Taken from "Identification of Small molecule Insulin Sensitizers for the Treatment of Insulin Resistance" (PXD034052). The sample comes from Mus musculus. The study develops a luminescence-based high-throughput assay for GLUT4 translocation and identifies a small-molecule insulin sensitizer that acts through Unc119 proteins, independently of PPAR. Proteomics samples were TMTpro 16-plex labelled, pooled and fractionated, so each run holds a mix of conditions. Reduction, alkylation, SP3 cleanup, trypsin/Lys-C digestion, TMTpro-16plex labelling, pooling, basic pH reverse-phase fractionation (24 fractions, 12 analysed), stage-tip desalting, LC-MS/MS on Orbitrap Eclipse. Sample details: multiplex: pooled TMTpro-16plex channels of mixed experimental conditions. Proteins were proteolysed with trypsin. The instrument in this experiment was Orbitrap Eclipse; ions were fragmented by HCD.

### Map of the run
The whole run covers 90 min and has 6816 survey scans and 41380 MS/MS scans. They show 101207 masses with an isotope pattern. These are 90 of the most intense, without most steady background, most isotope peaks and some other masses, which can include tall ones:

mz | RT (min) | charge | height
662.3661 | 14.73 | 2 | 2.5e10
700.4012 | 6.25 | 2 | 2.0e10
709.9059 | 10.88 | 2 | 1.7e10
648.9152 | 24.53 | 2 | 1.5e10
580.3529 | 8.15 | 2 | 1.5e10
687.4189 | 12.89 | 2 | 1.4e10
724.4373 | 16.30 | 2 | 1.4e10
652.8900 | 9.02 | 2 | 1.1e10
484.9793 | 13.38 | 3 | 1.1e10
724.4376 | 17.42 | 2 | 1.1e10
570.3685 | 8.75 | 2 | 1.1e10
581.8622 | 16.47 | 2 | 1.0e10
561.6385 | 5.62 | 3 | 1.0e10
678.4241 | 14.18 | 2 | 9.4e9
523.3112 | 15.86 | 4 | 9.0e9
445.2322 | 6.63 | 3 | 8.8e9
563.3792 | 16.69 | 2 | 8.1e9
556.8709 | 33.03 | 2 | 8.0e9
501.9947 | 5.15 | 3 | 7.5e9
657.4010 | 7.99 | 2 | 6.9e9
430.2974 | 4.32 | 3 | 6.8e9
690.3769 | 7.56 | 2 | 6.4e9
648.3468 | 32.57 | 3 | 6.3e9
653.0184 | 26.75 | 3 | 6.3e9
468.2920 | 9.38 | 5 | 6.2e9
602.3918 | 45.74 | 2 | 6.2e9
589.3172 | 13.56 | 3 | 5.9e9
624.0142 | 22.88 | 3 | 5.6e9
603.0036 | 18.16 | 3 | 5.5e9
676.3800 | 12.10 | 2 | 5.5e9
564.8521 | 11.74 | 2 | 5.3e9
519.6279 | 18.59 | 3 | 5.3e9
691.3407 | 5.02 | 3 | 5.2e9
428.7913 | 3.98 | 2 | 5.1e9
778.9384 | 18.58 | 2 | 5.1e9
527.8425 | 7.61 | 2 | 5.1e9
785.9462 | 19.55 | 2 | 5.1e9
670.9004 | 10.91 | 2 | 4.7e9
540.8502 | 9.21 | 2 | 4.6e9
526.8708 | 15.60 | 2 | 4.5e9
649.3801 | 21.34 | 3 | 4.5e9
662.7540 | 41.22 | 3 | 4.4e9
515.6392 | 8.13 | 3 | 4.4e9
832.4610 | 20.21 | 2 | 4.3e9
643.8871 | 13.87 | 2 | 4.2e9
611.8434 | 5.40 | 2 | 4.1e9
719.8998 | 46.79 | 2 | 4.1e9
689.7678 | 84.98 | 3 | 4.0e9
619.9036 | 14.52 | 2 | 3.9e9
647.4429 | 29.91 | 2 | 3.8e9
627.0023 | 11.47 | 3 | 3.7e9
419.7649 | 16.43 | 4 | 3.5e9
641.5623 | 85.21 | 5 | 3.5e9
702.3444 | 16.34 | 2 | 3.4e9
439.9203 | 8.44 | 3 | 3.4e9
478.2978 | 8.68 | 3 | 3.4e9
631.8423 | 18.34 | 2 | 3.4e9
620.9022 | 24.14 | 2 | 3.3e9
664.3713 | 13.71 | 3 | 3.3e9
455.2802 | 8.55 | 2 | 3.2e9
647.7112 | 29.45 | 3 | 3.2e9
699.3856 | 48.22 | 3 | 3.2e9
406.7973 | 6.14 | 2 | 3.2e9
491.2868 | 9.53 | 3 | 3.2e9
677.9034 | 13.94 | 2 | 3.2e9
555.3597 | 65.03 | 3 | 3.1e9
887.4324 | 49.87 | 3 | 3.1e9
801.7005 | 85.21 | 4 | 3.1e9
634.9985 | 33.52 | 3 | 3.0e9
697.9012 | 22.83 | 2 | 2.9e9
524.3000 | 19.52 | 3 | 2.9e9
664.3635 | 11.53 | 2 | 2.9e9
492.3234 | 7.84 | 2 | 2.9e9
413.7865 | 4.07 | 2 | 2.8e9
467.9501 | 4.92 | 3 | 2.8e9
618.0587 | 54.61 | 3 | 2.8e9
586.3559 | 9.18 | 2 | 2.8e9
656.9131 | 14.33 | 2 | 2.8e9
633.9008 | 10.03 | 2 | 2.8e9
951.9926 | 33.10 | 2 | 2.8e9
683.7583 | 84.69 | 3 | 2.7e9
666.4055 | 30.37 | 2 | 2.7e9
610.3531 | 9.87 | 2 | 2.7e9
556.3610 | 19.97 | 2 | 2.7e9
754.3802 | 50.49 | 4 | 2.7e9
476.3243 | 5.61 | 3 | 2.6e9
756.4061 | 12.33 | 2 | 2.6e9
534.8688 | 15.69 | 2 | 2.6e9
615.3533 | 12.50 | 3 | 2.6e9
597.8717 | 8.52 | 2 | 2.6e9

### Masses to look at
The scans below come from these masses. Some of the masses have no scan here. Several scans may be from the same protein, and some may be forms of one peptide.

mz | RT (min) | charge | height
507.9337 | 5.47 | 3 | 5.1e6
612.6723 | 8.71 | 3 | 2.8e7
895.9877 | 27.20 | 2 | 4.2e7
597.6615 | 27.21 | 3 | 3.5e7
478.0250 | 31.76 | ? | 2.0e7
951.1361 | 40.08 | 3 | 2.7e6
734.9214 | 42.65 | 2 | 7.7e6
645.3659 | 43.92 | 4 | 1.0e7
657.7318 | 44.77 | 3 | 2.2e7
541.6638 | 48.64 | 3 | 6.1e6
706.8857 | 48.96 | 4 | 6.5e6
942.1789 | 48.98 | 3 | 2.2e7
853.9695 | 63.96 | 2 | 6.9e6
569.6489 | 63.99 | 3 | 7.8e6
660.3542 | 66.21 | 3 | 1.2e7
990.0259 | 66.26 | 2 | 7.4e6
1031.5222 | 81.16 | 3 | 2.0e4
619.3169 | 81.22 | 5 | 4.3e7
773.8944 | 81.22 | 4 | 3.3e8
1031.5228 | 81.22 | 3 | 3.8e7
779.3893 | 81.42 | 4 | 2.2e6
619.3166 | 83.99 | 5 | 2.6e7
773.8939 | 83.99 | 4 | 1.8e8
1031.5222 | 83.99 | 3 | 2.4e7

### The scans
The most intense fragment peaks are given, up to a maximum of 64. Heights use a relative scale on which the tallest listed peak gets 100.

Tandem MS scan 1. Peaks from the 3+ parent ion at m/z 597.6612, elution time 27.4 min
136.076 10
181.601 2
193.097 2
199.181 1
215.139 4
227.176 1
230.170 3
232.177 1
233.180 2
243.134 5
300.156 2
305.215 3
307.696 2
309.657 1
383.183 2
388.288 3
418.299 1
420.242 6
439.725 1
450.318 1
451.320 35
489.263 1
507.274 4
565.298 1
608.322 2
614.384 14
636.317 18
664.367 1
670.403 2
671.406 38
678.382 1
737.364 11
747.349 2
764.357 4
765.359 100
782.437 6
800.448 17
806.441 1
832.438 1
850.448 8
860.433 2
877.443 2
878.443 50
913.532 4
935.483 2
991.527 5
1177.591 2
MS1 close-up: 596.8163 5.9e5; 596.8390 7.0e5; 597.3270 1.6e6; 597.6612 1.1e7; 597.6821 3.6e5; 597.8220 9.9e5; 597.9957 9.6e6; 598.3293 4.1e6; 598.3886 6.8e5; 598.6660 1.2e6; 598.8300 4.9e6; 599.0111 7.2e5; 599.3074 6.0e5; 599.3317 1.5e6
Likeliest peptide: (tmtpro)-DSEEILEGYK(tmtpro) [0.99]
Protein: Asparagine--tRNA ligase, cytoplasmic (Nars1, Q8BP47)
Peak identities: y1 (451.320), y2 (614.384), y2^2 (307.696), y3 (671.406), y4 (800.448), y5 (913.532), b1 (420.242), b2 (507.274), b3 (636.317), b4 (765.359), b5 (878.443), b6 (991.527), b8 (1177.591), y4-H2O (782.437), b2-H2O (489.263), b4-H2O (747.349), b5-H2O (860.433), a3 (608.322), a4 (737.364), a5 (850.448), int IL-CO (199.181), int EI-CO (215.139), int IL (227.176), int EI (243.134), int LEG (300.156), Imm-Y (136.076), tag ion (305.215)

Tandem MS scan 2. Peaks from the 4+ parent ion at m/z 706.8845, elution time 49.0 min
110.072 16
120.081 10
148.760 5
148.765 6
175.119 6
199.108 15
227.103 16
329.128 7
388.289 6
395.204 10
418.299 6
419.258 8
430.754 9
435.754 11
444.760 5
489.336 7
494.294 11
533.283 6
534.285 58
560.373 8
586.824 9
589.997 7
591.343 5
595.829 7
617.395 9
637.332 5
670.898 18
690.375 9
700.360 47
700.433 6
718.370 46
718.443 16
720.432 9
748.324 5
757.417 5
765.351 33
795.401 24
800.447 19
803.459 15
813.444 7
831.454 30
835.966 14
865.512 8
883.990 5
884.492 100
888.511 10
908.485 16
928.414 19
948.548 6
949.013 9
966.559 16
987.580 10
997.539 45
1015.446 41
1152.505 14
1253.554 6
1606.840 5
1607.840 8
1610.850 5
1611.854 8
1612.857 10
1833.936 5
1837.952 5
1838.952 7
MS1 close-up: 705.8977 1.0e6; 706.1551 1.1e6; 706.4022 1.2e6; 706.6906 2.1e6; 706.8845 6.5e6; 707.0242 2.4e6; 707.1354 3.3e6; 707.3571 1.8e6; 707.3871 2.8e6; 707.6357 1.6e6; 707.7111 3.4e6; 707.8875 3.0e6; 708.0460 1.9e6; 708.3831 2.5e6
Likeliest peptide: (tmtpro)-NDPSLPEPAC(cam)VK(tmtpro)ISALEGYR [0.99]
Protein: Asparagine--tRNA ligase, cytoplasmic (Nars1, Q8BP47)
Peak identities: y1 (175.119), y3 (395.204), y5 (637.332), y7 (795.401), y8 (908.485), y9^2 (670.898), y10^2 (720.432), y11^2 (800.447), y12^2 (835.966), y13^2 (884.492), y13^3 (589.997), y14^2 (949.013), y15^2 (997.539), b1 (419.258), b2 (534.285), b4 (718.370), b5 (831.454), b4-H2O (700.360), b5-H2O (813.444), a4 (690.375), a5 (803.459), int PE-CO (199.108), int PE (227.103), int PAC(cam) (329.128)

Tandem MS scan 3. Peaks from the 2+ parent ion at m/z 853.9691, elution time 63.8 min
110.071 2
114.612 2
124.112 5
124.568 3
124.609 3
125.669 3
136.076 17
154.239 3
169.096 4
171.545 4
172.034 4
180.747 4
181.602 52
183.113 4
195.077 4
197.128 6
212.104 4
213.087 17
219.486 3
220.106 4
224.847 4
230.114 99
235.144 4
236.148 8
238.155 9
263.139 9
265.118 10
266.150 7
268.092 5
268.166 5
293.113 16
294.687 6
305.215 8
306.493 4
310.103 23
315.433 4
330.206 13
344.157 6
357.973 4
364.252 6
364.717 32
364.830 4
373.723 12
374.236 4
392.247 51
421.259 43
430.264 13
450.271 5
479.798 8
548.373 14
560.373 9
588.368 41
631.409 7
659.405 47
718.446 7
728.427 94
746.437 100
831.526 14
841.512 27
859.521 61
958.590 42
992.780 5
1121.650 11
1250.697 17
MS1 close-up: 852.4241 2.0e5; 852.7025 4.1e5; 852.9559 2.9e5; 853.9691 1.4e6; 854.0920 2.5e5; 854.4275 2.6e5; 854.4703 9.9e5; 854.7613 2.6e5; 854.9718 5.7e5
Likeliest peptide: (tmtpro)-SPVASIVYELNPN [0.99]
Protein: Asparagine--tRNA ligase, cytoplasmic (Nars1, Q8BP47)
Peak identities: y2 (230.114), y3 (344.157), b1 (392.247), b3 (588.368), b4 (659.405), b5 (746.437), b6 (859.521), b7 (958.590), b8 (1121.650), b9 (1250.697), y2-H2O (212.104), y2-NH3 (213.087), b5-H2O (728.427), b6-H2O (841.512), a1 (364.252), a3 (560.373), a4 (631.409), a5 (718.446), a6 (831.526), int PV (197.128), int VY-CO (235.144), int VY (263.139), int YE-CO (265.118), int PVA (268.166), int YE (293.113), Imm-Y (136.076), tag ion (305.215)

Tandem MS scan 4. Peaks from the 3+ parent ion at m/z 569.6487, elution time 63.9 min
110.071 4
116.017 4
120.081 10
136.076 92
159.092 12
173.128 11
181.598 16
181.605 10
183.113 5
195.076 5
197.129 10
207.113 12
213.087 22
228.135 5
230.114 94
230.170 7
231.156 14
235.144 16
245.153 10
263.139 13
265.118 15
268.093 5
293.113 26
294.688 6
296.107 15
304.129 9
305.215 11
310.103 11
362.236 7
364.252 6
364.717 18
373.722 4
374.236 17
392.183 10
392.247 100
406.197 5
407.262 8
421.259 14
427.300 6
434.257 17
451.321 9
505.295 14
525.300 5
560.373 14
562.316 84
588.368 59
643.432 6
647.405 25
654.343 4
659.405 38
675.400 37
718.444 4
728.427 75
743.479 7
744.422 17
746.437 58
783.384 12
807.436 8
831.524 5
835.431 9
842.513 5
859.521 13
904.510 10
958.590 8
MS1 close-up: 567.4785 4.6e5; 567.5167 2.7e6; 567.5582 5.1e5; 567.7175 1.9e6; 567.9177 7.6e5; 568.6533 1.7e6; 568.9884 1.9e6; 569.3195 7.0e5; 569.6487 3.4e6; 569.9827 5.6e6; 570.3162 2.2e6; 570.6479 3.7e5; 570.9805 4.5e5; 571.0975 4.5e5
Same neutral mass as scan 3, in a different charge state and at about the same time. The peaks in common include that scan's b1, b3, b4, b5, b6, b7 and y2.
Likeliest peptide: (tmtpro)-SPVASIVYELNPN [0.99]
Protein: Asparagine--tRNA ligase, cytoplasmic (Nars1, Q8BP47)
Peak identities: y2 (230.114), b1 (392.247), b3 (588.368), b4 (659.405), b5 (746.437), b6 (859.521), b7 (958.590), y2-NH3 (213.087), b5-H2O (728.427), a1 (364.252), a3 (560.373), a5 (718.444), a6 (831.524), int PV (197.129), int LN (228.135), int VY-CO (235.144), int VY (263.139), int YE-CO (265.118), int YE (293.113), int VYE (392.183), int YEL (406.197), Imm-Y (136.076), tag ion (305.215)

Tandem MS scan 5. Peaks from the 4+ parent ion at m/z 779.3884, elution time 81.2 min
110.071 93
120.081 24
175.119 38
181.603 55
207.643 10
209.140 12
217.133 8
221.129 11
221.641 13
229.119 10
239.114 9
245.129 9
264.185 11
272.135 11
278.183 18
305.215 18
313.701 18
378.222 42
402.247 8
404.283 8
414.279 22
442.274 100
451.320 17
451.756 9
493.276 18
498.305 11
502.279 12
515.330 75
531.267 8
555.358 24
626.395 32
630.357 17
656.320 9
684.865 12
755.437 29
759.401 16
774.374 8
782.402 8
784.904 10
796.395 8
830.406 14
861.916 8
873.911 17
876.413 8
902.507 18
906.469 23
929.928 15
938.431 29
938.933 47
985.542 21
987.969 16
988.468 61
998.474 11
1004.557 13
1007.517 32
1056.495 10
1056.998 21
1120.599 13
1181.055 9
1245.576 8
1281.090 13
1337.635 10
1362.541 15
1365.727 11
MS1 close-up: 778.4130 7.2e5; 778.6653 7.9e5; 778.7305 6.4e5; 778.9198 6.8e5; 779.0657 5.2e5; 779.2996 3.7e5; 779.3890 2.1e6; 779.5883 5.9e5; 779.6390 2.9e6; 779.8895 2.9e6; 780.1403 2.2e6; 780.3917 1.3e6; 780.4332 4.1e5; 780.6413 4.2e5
Likeliest peptide: (tmtpro)-HLAEFTHVEAEC(cam)PFLTFEDLLNR with a sodium ion in place of a proton (+21.982 Da) (unlocalised) [0.90]
Protein: Asparagine--tRNA ligase, cytoplasmic (Nars1, Q8BP47)
Peak identities: y1 (175.119), y3 (402.247), y4 (515.330), y5 (630.357), y6 (759.401), y7 (906.469), y8 (1007.517), y9 (1120.599), y14^2 (873.911), y15^2 (938.431), y16^2 (987.969), y17^2 (1056.495), b1 (442.274), b1^2 (221.641), b2 (555.358), b2^2 (278.183), b3 (626.395), b3^2 (313.701), b4 (755.437), b4^2 (378.222), b5 (902.507), b5^2 (451.756), b6^2 (502.279), b9^2 (684.865), y2-NH3 (272.135), y4-NH3 (498.305), b6-H2O (985.542), b6-H2O^2 (493.276), a1 (414.279), int PF-CO (217.133), int VE (229.119), int TH (239.114), int PF (245.129), Imm-H (110.071), Imm-F (120.081), tag ion (305.215), y15^2 M+1 (938.933), y17^2 M+1 (1056.998)

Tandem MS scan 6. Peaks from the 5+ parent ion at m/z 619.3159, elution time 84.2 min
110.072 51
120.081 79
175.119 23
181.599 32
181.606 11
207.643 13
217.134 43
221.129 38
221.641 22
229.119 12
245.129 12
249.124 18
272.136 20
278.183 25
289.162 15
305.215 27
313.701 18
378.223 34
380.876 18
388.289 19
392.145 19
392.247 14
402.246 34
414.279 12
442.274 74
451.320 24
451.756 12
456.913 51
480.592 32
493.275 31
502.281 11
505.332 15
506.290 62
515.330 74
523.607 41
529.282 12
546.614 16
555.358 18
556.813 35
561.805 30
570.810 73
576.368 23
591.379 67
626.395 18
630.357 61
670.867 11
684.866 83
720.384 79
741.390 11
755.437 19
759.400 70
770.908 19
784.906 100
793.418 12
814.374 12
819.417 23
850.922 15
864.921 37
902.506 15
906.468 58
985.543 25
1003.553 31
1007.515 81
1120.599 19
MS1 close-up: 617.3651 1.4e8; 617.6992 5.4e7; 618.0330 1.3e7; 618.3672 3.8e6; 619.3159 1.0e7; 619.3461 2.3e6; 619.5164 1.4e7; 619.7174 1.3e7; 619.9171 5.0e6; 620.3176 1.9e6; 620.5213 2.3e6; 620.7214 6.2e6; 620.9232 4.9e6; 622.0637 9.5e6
Relative to scan 5, the neutral mass is about 21.98 Da lighter. Shared peaks include that scan's y1, y3, y4, y5, y6, y7, y8 and y9.
Likeliest peptide: (tmtpro)-HLAEFTHVEAEC(cam)PFLTFEDLLNR [0.99]
Protein: Asparagine--tRNA ligase, cytoplasmic (Nars1, Q8BP47)
Peak identities: y1 (175.119), y2 (289.162), y3 (402.246), y4 (515.330), y5 (630.357), y6 (759.400), y7 (906.468), y8 (1007.515), y9 (1120.599), b1 (442.274), b1^2 (221.641), b2 (555.358), b2^2 (278.183), b3 (626.395), b3^2 (313.701), b4 (755.437), b4^2 (378.223), b5 (902.506), b5^2 (451.756), b6 (1003.553), b6^2 (502.281), b7^2 (570.810), b7^3 (380.876), b9^2 (684.866), b9^3 (456.913), b10^2 (720.384), b10^3 (480.592), b11^2 (784.906), b11^3 (523.607), b12^2 (864.921), y2-NH3 (272.136), y6-H2O (741.390), b6-H2O (985.543), b6-H2O^2 (493.275), b7-H2O^2 (561.805), a1 (414.279), int PF-CO (217.134), int FT-CO (221.129), int VE (229.119), int PF (245.129), int FT (249.124), int FED (392.145), Imm-H (110.072), Imm-F (120.081), tag ion (305.215)

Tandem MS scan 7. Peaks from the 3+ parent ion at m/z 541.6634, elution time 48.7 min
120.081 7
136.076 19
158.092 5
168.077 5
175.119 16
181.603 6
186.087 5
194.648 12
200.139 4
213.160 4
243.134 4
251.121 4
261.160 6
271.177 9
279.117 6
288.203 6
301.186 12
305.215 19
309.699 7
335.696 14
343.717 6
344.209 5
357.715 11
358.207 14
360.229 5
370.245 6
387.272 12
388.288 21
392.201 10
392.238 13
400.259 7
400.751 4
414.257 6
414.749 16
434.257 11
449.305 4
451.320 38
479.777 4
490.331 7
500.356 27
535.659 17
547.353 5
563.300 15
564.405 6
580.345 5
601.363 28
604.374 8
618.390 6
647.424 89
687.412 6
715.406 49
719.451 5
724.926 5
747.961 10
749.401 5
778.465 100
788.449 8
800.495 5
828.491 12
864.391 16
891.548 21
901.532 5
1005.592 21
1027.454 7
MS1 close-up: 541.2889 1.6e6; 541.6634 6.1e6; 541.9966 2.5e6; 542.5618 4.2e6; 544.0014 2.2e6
Likeliest peptide: QGK(tmtpro)NLMFLVLR [0.99]
Protein: Asparagine--tRNA ligase, cytoplasmic (Nars1, Q8BP47)
Peak identities: y1 (175.119), y2 (288.203), y3 (387.272), y4 (500.356), y5 (647.424), y6 (778.465), y7 (891.548), y8 (1005.592), y9^2 (719.451), y10^2 (747.961), b2 (186.087), b3 (618.390), b3^2 (309.699), y2-NH3 (271.177), y3-NH3 (370.245), b2-H2O (168.077), b3-NH3 (601.363), b3-NH3^2 (301.186), b4-NH3 (715.406), b4-H2O^2 (357.715), b4-NH3^2 (358.207), b5-NH3 (828.491), b5-H2O^2 (414.257), b5-NH3^2 (414.749), b6-H2O^2 (479.777), a2 (158.092), p-H2O^3 (535.659), int LV (213.160), int MF-CO (251.121), int FL (261.160), int MF (279.117), int FLV (360.229), int LMF (392.201), int GK(tmtpro) (490.331), int K(tmtpro)N (547.353), int GK(tmtpro)N (604.374), Imm-F (120.081), tag ion (305.215)

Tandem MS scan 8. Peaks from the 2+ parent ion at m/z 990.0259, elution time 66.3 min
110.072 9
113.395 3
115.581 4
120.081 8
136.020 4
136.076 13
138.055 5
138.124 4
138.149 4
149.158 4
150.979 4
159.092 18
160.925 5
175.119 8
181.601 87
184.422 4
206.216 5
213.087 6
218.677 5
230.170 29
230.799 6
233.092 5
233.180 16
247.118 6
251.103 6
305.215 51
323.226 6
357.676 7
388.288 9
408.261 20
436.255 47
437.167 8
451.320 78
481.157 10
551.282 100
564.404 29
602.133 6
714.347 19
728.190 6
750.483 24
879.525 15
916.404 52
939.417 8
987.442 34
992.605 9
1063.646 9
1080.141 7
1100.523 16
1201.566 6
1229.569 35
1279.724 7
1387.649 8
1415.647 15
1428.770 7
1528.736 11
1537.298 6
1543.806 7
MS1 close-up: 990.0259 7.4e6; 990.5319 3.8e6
Likeliest peptide: (tmtpro)-MN(deam)YSDAIEWLK(tmtpro) [0.99]
Protein: Asparagine--tRNA ligase, cytoplasmic (Nars1, Q8BP47)
Peak identities: y1 (451.320), y2 (564.404), y3 (750.483), y4 (879.525), y5 (992.605), y6 (1063.646), y9 (1428.770), y10 (1543.806), b1 (436.255), b2 (551.282), b3 (714.347), b5 (916.404), b6 (987.442), b7 (1100.523), b8 (1229.569), b9 (1415.647), b10 (1528.736), a1 (408.261), a8 (1201.566), a9 (1387.649), int YS-H2O (233.092), int YS (251.103), int YSDA (437.167), int N(deam)YSD (481.157), Imm-Y (136.076), Imm-W (159.092), tag ion (305.215)

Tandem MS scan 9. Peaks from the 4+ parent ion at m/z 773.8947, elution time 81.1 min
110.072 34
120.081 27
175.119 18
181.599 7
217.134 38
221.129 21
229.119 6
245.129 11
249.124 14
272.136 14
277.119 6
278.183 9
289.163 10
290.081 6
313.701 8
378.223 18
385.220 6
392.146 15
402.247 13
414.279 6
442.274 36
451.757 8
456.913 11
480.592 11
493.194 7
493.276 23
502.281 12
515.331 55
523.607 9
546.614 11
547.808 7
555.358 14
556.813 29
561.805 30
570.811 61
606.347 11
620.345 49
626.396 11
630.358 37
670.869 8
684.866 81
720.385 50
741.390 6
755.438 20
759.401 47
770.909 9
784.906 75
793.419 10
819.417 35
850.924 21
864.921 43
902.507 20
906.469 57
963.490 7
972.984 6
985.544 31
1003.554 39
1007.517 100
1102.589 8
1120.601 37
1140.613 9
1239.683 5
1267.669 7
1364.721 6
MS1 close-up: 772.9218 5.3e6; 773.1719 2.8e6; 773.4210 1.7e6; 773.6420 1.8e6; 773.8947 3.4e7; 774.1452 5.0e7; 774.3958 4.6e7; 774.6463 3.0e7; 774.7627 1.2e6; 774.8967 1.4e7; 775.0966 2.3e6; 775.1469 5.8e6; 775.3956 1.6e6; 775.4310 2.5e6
The same neutral mass as scan 6, at another charge, but 3 min earlier. The peaks in common include scan 6's y2, y3, y4, y5, y6, y7, y8 and y9.
Likeliest peptide: (tmtpro)-HLAEFTHVEAEC(cam)PFLTFEDLLNR [0.99]
Protein: Asparagine--tRNA ligase, cytoplasmic (Nars1, Q8BP47)
Peak identities: y1 (175.119), y2 (289.163), y3 (402.247), y4 (515.331), y5 (630.358), y6 (759.401), y7 (906.469), y8 (1007.517), y9 (1120.601), y10 (1267.669), y11 (1364.721), b1 (442.274), b2 (555.358), b2^2 (278.183), b3 (626.396), b3^2 (313.701), b4 (755.438), b4^2 (378.223), b5 (902.507), b5^2 (451.757), b6 (1003.554), b6^2 (502.281), b7 (1140.613), b7^2 (570.811), b8 (1239.683), b8^2 (620.345), b9^2 (684.866), b9^3 (456.913), b10^2 (720.385), b10^3 (480.592), b11^2 (784.906), b11^3 (523.607), b12^2 (864.921), y2-NH3 (272.136), y3-NH3 (385.220), y6-H2O (741.390), y9-H2O (1102.589), b6-H2O (985.544), b6-H2O^2 (493.276), b7-H2O^2 (561.805), a1 (414.279), int PF-CO (217.134), int FT-CO (221.129), int VE (229.119), int PF (245.129), int FT (249.124), int EF (277.119), int EC(cam) (290.081), int FED (392.146), int TFED (493.194), Imm-H (110.072), Imm-F (120.081)

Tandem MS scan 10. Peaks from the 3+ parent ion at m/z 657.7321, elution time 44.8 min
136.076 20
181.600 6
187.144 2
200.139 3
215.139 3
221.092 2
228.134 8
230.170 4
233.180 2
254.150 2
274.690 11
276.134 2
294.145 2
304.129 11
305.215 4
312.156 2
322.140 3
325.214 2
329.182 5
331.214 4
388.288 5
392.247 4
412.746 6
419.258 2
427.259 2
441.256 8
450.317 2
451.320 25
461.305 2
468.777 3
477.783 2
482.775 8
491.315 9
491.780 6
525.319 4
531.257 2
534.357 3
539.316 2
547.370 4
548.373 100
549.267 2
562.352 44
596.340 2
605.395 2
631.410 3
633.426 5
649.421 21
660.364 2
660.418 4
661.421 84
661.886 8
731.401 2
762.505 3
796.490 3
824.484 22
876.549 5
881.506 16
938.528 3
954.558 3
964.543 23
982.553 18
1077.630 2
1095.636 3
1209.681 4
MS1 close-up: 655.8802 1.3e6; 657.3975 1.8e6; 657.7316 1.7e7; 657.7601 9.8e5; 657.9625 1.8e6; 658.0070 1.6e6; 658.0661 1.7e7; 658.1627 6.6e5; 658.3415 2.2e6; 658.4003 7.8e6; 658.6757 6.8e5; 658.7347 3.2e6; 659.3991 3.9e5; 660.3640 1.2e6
Likeliest peptide: (tmtpro)-SVAVYGTLNLTPK(tmtpro) [0.99]
Protein: Asparagine--tRNA ligase, cytoplasmic (Nars1, Q8BP47)
Peak identities: y1 (451.320), y2 (548.373), y2^2 (274.690), y3 (649.421), y3^2 (325.214), y4 (762.505), y5 (876.549), b1 (392.247), b2 (491.315), b3 (562.352), b4 (661.421), b5 (824.484), b6 (881.506), b7 (982.553), b8 (1095.636), b9 (1209.681), y3-H2O (631.410), b7-H2O (964.543), b8-H2O (1077.630), a3 (534.357), a4 (633.426), a5 (796.490), a7 (954.558), int TL-CO (187.144), int LN-CO (200.139), int TL (215.139), int YG (221.092), int LN (228.134), int YGT-H2O (304.129), int YGT (322.140), int TLN (329.182), Imm-Y (136.076), tag ion (305.215)

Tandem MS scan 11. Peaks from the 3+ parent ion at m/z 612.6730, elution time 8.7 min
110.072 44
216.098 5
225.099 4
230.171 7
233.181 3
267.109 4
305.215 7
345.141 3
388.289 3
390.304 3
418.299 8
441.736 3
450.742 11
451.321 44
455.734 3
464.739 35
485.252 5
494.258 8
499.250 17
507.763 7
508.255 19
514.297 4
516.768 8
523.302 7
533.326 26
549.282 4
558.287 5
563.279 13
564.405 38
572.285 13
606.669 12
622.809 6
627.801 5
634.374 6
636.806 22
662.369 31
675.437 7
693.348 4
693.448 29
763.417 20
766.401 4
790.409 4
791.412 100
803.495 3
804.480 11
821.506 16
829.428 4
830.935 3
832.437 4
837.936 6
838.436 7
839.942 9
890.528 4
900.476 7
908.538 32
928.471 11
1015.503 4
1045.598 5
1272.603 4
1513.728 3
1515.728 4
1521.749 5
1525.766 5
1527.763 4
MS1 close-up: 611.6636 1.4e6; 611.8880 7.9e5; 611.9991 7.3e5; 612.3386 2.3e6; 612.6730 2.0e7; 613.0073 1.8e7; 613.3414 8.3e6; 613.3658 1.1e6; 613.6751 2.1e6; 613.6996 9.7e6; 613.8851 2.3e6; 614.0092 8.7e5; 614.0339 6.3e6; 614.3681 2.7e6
Likeliest peptide: (tmtpro)-LDEEHSQELK(tmtpro) [0.99]
Protein: STE20-like serine/threonine-protein kinase (Slk, O54988)
Peak identities: y1 (451.321), y2 (564.405), y3 (693.448), y4 (821.506), y5 (908.538), y6 (1045.598), y6^2 (523.302), b1 (418.299), b2 (533.326), b3 (662.369), b4 (791.412), b5 (928.471), b5^2 (464.739), b6 (1015.503), b6^2 (508.255), b7^2 (572.285), b8 (1272.603), b8^2 (636.806), b9^2 (693.348), y3-H2O (675.437), y4-H2O (803.495), y4-NH3 (804.480), y5-H2O (890.528), y6-H2O^2 (514.297), b5-H2O^2 (455.734), b6-H2O^2 (499.250), b7-H2O^2 (563.279), b8-H2O^2 (627.801), a1 (390.304), a3 (634.374), a4 (763.417), a5 (900.476), p-H2O^3 (606.669), int SQ (216.098), int HS (225.099), int EH (267.109), int SQE (345.141), Imm-H (110.072), tag ion (305.215)

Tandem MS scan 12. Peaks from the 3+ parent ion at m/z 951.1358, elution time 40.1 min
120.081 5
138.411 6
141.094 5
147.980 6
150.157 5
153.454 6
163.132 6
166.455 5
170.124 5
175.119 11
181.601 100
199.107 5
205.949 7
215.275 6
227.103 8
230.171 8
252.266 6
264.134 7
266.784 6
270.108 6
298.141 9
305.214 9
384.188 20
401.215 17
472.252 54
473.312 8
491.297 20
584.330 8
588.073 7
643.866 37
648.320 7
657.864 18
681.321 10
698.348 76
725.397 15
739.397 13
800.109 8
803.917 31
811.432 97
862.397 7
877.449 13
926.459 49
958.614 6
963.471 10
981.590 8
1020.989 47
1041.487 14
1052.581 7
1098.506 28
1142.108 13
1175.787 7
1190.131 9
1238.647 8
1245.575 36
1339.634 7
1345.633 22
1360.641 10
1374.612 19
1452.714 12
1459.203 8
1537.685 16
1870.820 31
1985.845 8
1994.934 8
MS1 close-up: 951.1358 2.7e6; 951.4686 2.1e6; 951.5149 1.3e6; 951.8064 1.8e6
Likeliest peptide: (tmtpro)-K(tmtpro)EDGT(fo)FYEFGDDIPEAPER [0.90]
Protein: Asparagine--tRNA ligase, cytoplasmic (Nars1, Q8BP47)
Peak identities: y1 (175.119), y3 (401.215), y4 (472.252), y6 (698.348), y7 (811.432), y8 (926.459), y9 (1041.487), y10 (1098.506), y11 (1245.575), y12 (1374.612), y13 (1537.685), y16 (1870.820), y17 (1985.845), b3 (981.590), b3^2 (491.297), b5^2 (584.330), b6^2 (657.864), b7^2 (739.397), b8^2 (803.917), b9^2 (877.449), b11^2 (963.471), b12^2 (1020.989), y3-NH3 (384.188), y6-NH3 (681.321), int PE-CO (199.107), int PE (227.103), int PEA (298.141), Imm-F (120.081), tag ion (305.214)

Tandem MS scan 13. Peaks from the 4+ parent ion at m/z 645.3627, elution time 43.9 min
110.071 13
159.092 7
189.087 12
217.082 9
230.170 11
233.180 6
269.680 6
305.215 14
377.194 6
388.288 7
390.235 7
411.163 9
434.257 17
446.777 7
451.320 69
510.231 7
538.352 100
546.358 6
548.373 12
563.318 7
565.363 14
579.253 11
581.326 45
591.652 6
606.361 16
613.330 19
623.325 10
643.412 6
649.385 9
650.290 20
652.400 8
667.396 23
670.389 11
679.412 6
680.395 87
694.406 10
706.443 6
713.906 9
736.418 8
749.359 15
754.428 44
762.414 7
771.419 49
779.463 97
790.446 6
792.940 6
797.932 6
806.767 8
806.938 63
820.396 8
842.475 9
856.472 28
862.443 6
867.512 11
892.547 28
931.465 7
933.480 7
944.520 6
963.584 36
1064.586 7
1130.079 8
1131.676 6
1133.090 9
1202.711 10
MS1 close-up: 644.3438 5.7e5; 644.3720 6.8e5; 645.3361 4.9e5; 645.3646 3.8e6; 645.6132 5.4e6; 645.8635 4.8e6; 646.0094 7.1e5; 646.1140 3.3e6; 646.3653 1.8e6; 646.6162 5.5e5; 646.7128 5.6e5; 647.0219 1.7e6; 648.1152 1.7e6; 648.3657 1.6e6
Likeliest peptide: (tmtpro)-EFVVIAPAAHSDAVLSESK(tmtpro) [0.99]
Protein: Rab3 GTPase-activating protein catalytic subunit (Rab3gap1, Q80UJ7)
Peak identities: y1 (451.320), y2 (538.352), y2^2 (269.680), y3 (667.396), y4 (754.428), y5 (867.512), b1 (434.257), b2 (581.326), b3 (680.395), b4 (779.463), b5 (892.547), b6 (963.584), b8 (1131.676), b9 (1202.711), b10^2 (670.389), b11^2 (713.906), b12^2 (771.419), b13^2 (806.938), b14^2 (856.472), y3-H2O (649.385), y4-H2O (736.418), b2-H2O (563.318), b12-H2O^2 (762.414), b13-H2O^2 (797.932), a3 (652.400), int SE-CO (189.087), int SE (217.082), int PAAH (377.194), int AHSD (411.163), int PAAHSD (579.253), Imm-H (110.071), tag ion (305.215)

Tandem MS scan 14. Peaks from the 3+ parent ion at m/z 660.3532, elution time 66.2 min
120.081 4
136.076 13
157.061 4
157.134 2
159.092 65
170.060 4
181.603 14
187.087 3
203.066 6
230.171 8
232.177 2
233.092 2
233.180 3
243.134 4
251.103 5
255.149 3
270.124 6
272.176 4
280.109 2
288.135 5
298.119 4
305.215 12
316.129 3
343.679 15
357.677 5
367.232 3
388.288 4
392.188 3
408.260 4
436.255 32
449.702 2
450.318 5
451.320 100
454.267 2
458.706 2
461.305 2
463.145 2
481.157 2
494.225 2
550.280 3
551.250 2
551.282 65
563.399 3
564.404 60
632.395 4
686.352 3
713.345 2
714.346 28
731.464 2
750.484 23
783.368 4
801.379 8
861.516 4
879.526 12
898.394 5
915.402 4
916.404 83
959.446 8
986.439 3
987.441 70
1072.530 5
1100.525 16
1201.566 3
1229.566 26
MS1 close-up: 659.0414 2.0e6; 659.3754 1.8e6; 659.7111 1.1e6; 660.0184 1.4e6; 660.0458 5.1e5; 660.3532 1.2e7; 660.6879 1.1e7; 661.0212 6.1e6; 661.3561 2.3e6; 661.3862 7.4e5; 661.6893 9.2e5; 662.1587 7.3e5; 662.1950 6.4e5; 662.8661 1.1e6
The same neutral mass as scan 8, in a different charge state and at about the same time. The peaks in common include that scan's b5, b6, b7, b8, y1, y2, y3 and y4.
Likeliest peptide: (tmtpro)-MN(deam)YSDAIEWLK(tmtpro) [0.99]
Protein: Asparagine--tRNA ligase, cytoplasmic (Nars1, Q8BP47)
Peak identities: y1 (451.320), y2 (564.404), y3 (750.484), y4 (879.526), b1 (436.255), b2 (551.282), b3 (714.346), b4 (801.379), b5 (916.404), b6 (987.441), b7 (1100.525), b8 (1229.566), y3-NH3^2 (367.232), y4-H2O (861.516), b4-H2O (783.368), b5-H2O (898.394), a1 (408.260), a3 (686.352), a6 (959.446), a7 (1072.530), a8 (1201.566), int SD (203.066), int YS-H2O (233.092), int IE (243.134), int YS (251.103), int EW-CO (288.135), int EW-H2O (298.119), int EW (316.129), int N(deam)YSD (481.157), Imm-Y (136.076), Imm-W (159.092), tag ion (305.215)

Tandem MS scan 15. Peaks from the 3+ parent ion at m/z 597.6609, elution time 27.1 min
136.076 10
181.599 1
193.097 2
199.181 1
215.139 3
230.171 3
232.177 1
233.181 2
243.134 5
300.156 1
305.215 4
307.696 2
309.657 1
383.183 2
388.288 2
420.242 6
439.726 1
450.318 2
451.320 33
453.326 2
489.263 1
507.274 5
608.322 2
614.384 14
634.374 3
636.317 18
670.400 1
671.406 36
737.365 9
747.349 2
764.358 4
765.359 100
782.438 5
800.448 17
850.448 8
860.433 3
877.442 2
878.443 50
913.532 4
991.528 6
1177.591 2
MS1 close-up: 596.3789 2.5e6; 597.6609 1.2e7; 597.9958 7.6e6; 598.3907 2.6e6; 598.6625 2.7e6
Same precursor as scan 1 and at about the same time. The peaks in common include scan 1's b6, b8, y1, y2, y2^2, y3, y4 and y5.
Likeliest peptide: (tmtpro)-DSEEILEGYK(tmtpro) [0.99]
Protein: Asparagine--tRNA ligase, cytoplasmic (Nars1, Q8BP47)
Peak identities: y1 (451.320), y2 (614.384), y2^2 (307.696), y3 (671.406), y4 (800.448), y5 (913.532), b1 (420.242), b2 (507.274), b3 (636.317), b4 (765.359), b5 (878.443), b6 (991.528), b8 (1177.591), y4-H2O (782.438), b2-H2O (489.263), b4-H2O (747.349), b5-H2O (860.433), a3 (608.322), a4 (737.365), a5 (850.448), int EI-CO (215.139), int EI (243.134), int LEG (300.156), Imm-Y (136.076), tag ion (305.215)

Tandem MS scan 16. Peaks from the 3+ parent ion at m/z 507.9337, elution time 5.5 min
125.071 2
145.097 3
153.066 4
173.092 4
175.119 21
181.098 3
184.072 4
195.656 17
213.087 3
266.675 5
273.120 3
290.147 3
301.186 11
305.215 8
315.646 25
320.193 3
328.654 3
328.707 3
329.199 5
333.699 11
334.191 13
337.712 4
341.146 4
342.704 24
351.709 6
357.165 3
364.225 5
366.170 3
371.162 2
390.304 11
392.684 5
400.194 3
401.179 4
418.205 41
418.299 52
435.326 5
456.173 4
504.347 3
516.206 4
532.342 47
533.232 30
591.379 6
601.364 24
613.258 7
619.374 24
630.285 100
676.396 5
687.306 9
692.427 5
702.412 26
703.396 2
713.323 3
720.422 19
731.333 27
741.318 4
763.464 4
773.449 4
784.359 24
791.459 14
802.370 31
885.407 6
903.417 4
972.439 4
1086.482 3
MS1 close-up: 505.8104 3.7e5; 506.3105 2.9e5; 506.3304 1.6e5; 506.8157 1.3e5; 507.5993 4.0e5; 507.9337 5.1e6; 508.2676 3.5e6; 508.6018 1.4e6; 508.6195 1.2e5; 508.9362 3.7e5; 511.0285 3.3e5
Likeliest peptide: (tmtpro)-INSTATPDQDR [0.99]
Protein: STE20-like serine/threonine-protein kinase (Slk, O54988)
Peak identities: y1 (175.119), y2 (290.147), y3 (418.205), y4 (533.232), y5 (630.285), y5^2 (315.646), y6 (731.333), y6^2 (366.170), y7 (802.370), y8 (903.417), b1 (418.299), b2 (532.342), b3 (619.374), b4 (720.422), b5 (791.459), y2-NH3 (273.120), y3-H2O (400.194), y3-NH3 (401.179), y4-NH3 (516.206), y5-NH3 (613.258), y6-H2O (713.323), y6-H2O^2 (357.165), y7-H2O (784.359), y7-H2O^2 (392.684), y8-H2O (885.407), y9-H2O (972.439), y10-H2O (1086.482), b3-H2O (601.364), b4-H2O (702.412), b4-NH3 (703.396), b5-H2O (773.449), a1 (390.304), a2 (504.347), a3 (591.379), a4 (692.427), a5 (763.464), int TA-CO (145.097), int TA (173.092), int PD (213.087), int PDQ (341.146), int PDQD (456.173), tag ion (305.215)

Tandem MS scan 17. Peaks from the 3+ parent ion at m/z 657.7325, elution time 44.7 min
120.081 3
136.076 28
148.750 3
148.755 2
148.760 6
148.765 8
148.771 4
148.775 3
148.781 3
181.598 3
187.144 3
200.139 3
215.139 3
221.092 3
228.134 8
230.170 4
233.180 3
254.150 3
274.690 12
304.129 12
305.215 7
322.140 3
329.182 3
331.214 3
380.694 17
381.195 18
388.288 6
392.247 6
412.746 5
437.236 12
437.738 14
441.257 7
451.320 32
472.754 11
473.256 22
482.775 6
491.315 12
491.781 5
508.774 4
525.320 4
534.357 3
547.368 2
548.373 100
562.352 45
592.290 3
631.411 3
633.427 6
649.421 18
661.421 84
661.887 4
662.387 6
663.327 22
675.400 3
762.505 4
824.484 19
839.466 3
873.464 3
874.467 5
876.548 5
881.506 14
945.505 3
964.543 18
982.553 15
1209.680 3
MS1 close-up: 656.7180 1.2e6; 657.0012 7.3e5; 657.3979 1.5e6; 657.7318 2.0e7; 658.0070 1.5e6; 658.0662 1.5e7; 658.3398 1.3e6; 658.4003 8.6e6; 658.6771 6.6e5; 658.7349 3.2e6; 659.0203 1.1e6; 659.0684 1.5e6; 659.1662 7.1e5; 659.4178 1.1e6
Same precursor as scan 10 and at about the same time. The peaks in common include that scan's b7, b9, y1, y2, y2^2, y3, y4 and y5.
Likeliest peptide: (tmtpro)-SVAVYGTLNLTPK(tmtpro) [0.99]
Protein: Asparagine--tRNA ligase, cytoplasmic (Nars1, Q8BP47)
Peak identities: y1 (451.320), y2 (548.373), y2^2 (274.690), y3 (649.421), y4 (762.505), y5 (876.548), b1 (392.247), b2 (491.315), b3 (562.352), b4 (661.421), b5 (824.484), b6 (881.506), b7 (982.553), b9 (1209.680), y3-H2O (631.411), b7-H2O (964.543), a3 (534.357), a4 (633.427), int TL-CO (187.144), int LN-CO (200.139), int TL (215.139), int YG (221.092), int LN (228.134), int YGT-H2O (304.129), int YGT (322.140), int TLN (329.182), Imm-Y (136.076), tag ion (305.215)

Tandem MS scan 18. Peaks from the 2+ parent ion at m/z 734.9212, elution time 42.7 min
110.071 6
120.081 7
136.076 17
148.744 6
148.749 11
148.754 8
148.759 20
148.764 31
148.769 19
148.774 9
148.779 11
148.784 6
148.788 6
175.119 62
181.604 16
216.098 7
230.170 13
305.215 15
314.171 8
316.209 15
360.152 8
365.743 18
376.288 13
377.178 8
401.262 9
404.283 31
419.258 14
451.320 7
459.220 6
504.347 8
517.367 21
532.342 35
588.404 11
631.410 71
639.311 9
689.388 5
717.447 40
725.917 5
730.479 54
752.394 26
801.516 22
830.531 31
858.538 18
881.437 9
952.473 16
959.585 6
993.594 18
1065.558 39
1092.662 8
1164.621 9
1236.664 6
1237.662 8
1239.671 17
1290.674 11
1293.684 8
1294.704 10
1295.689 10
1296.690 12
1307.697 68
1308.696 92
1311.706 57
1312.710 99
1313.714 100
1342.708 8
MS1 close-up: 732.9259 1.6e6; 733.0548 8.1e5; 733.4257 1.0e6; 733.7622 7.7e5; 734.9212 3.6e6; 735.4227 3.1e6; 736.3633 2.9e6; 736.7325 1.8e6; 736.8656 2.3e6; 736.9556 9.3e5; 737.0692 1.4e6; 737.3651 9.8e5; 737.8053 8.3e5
Likeliest peptide: (tmtpro)-VLAELYVSDR [0.99]
Protein: Asparagine--tRNA ligase, cytoplasmic (Nars1, Q8BP47)
Peak identities: y1 (175.119), y3 (377.178), y5 (639.311), y6 (752.394), y7 (881.437), y8 (952.473), y9 (1065.558), b1 (404.283), b2 (517.367), b3 (588.404), b4 (717.447), b5 (830.531), b6 (993.594), b7 (1092.662), y3-NH3 (360.152), y4-NH3 (459.220), a1 (376.288), p-H2O^2 (725.917), int LAE (314.171), Imm-Y (136.076), tag ion (305.215)

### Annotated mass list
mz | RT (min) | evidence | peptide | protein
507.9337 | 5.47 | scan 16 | (tmtpro)-INSTATPDQDR | Slk
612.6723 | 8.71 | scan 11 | (tmtpro)-LDEEHSQELK(tmtpro) | Slk
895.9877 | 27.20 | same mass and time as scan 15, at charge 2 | (tmtpro)-DSEEILEGYK(tmtpro) | Nars1
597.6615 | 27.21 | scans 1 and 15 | (tmtpro)-DSEEILEGYK(tmtpro) | Nars1
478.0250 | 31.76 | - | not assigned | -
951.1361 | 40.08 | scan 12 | (tmtpro)-K(tmtpro)EDGT(fo)FYEFGDDIPEAPER | Nars1
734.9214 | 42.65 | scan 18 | (tmtpro)-VLAELYVSDR | Nars1
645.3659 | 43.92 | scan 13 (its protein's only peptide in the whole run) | (tmtpro)-EFVVIAPAAHSDAVLSESK(tmtpro) | Rab3gap1 (rests on one peptide)
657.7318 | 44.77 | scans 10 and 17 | (tmtpro)-SVAVYGTLNLTPK(tmtpro) | Nars1
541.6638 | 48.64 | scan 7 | QGK(tmtpro)NLMFLVLR | Nars1
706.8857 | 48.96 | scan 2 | (tmtpro)-NDPSLPEPAC(cam)VK(tmtpro)ISALEGYR | Nars1
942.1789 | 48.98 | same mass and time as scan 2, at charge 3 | (tmtpro)-NDPSLPEPAC(cam)VK(tmtpro)ISALEGYR | Nars1
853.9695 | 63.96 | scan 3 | (tmtpro)-SPVASIVYELNPN | Nars1
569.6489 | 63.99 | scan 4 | (tmtpro)-SPVASIVYELNPN | Nars1
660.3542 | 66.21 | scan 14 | (tmtpro)-MN(deam)YSDAIEWLK(tmtpro) | Nars1
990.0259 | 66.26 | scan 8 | (tmtpro)-MN(deam)YSDAIEWLK(tmtpro) | Nars1
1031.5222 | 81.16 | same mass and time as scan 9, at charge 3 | (tmtpro)-HLAEFTHVEAEC(cam)PFLTFEDLLNR | Nars1
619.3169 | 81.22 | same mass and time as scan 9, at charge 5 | (tmtpro)-HLAEFTHVEAEC(cam)PFLTFEDLLNR | Nars1
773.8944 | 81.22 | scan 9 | (tmtpro)-HLAEFTHVEAEC(cam)PFLTFEDLLNR | Nars1
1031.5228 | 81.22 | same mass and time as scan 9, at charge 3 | (tmtpro)-HLAEFTHVEAEC(cam)PFLTFEDLLNR | Nars1
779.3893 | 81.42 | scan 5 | (tmtpro)-HLAEFTHVEAEC(cam)PFLTFEDLLNR, carrying a sodium ion in place of a proton (+21.982 Da) at an undetermined site | Nars1
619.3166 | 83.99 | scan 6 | (tmtpro)-HLAEFTHVEAEC(cam)PFLTFEDLLNR | Nars1
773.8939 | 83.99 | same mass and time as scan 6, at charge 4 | (tmtpro)-HLAEFTHVEAEC(cam)PFLTFEDLLNR | Nars1
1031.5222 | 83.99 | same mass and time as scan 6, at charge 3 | (tmtpro)-HLAEFTHVEAEC(cam)PFLTFEDLLNR | Nars1

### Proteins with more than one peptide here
- Scans 1, 2, 3, 4, 5, 6, 7, 8, 9, 10, 12, 14, 15, 17 and 18: 9 peptides of Asparagine--tRNA ligase, cytoplasmic (Nars1, Q8BP47). These scans cover residues 13-22, 116-135, 151-161, 189-201, 342-364, 379-391, 402-412, 418-436 and 492-501 of its 559 residues.
- Scans 11 and 16: 2 peptides of STE20-like serine/threonine-protein kinase (Slk, O54988). These scans cover residues 1090-1100 and 1165-1174 of its 1233 residues.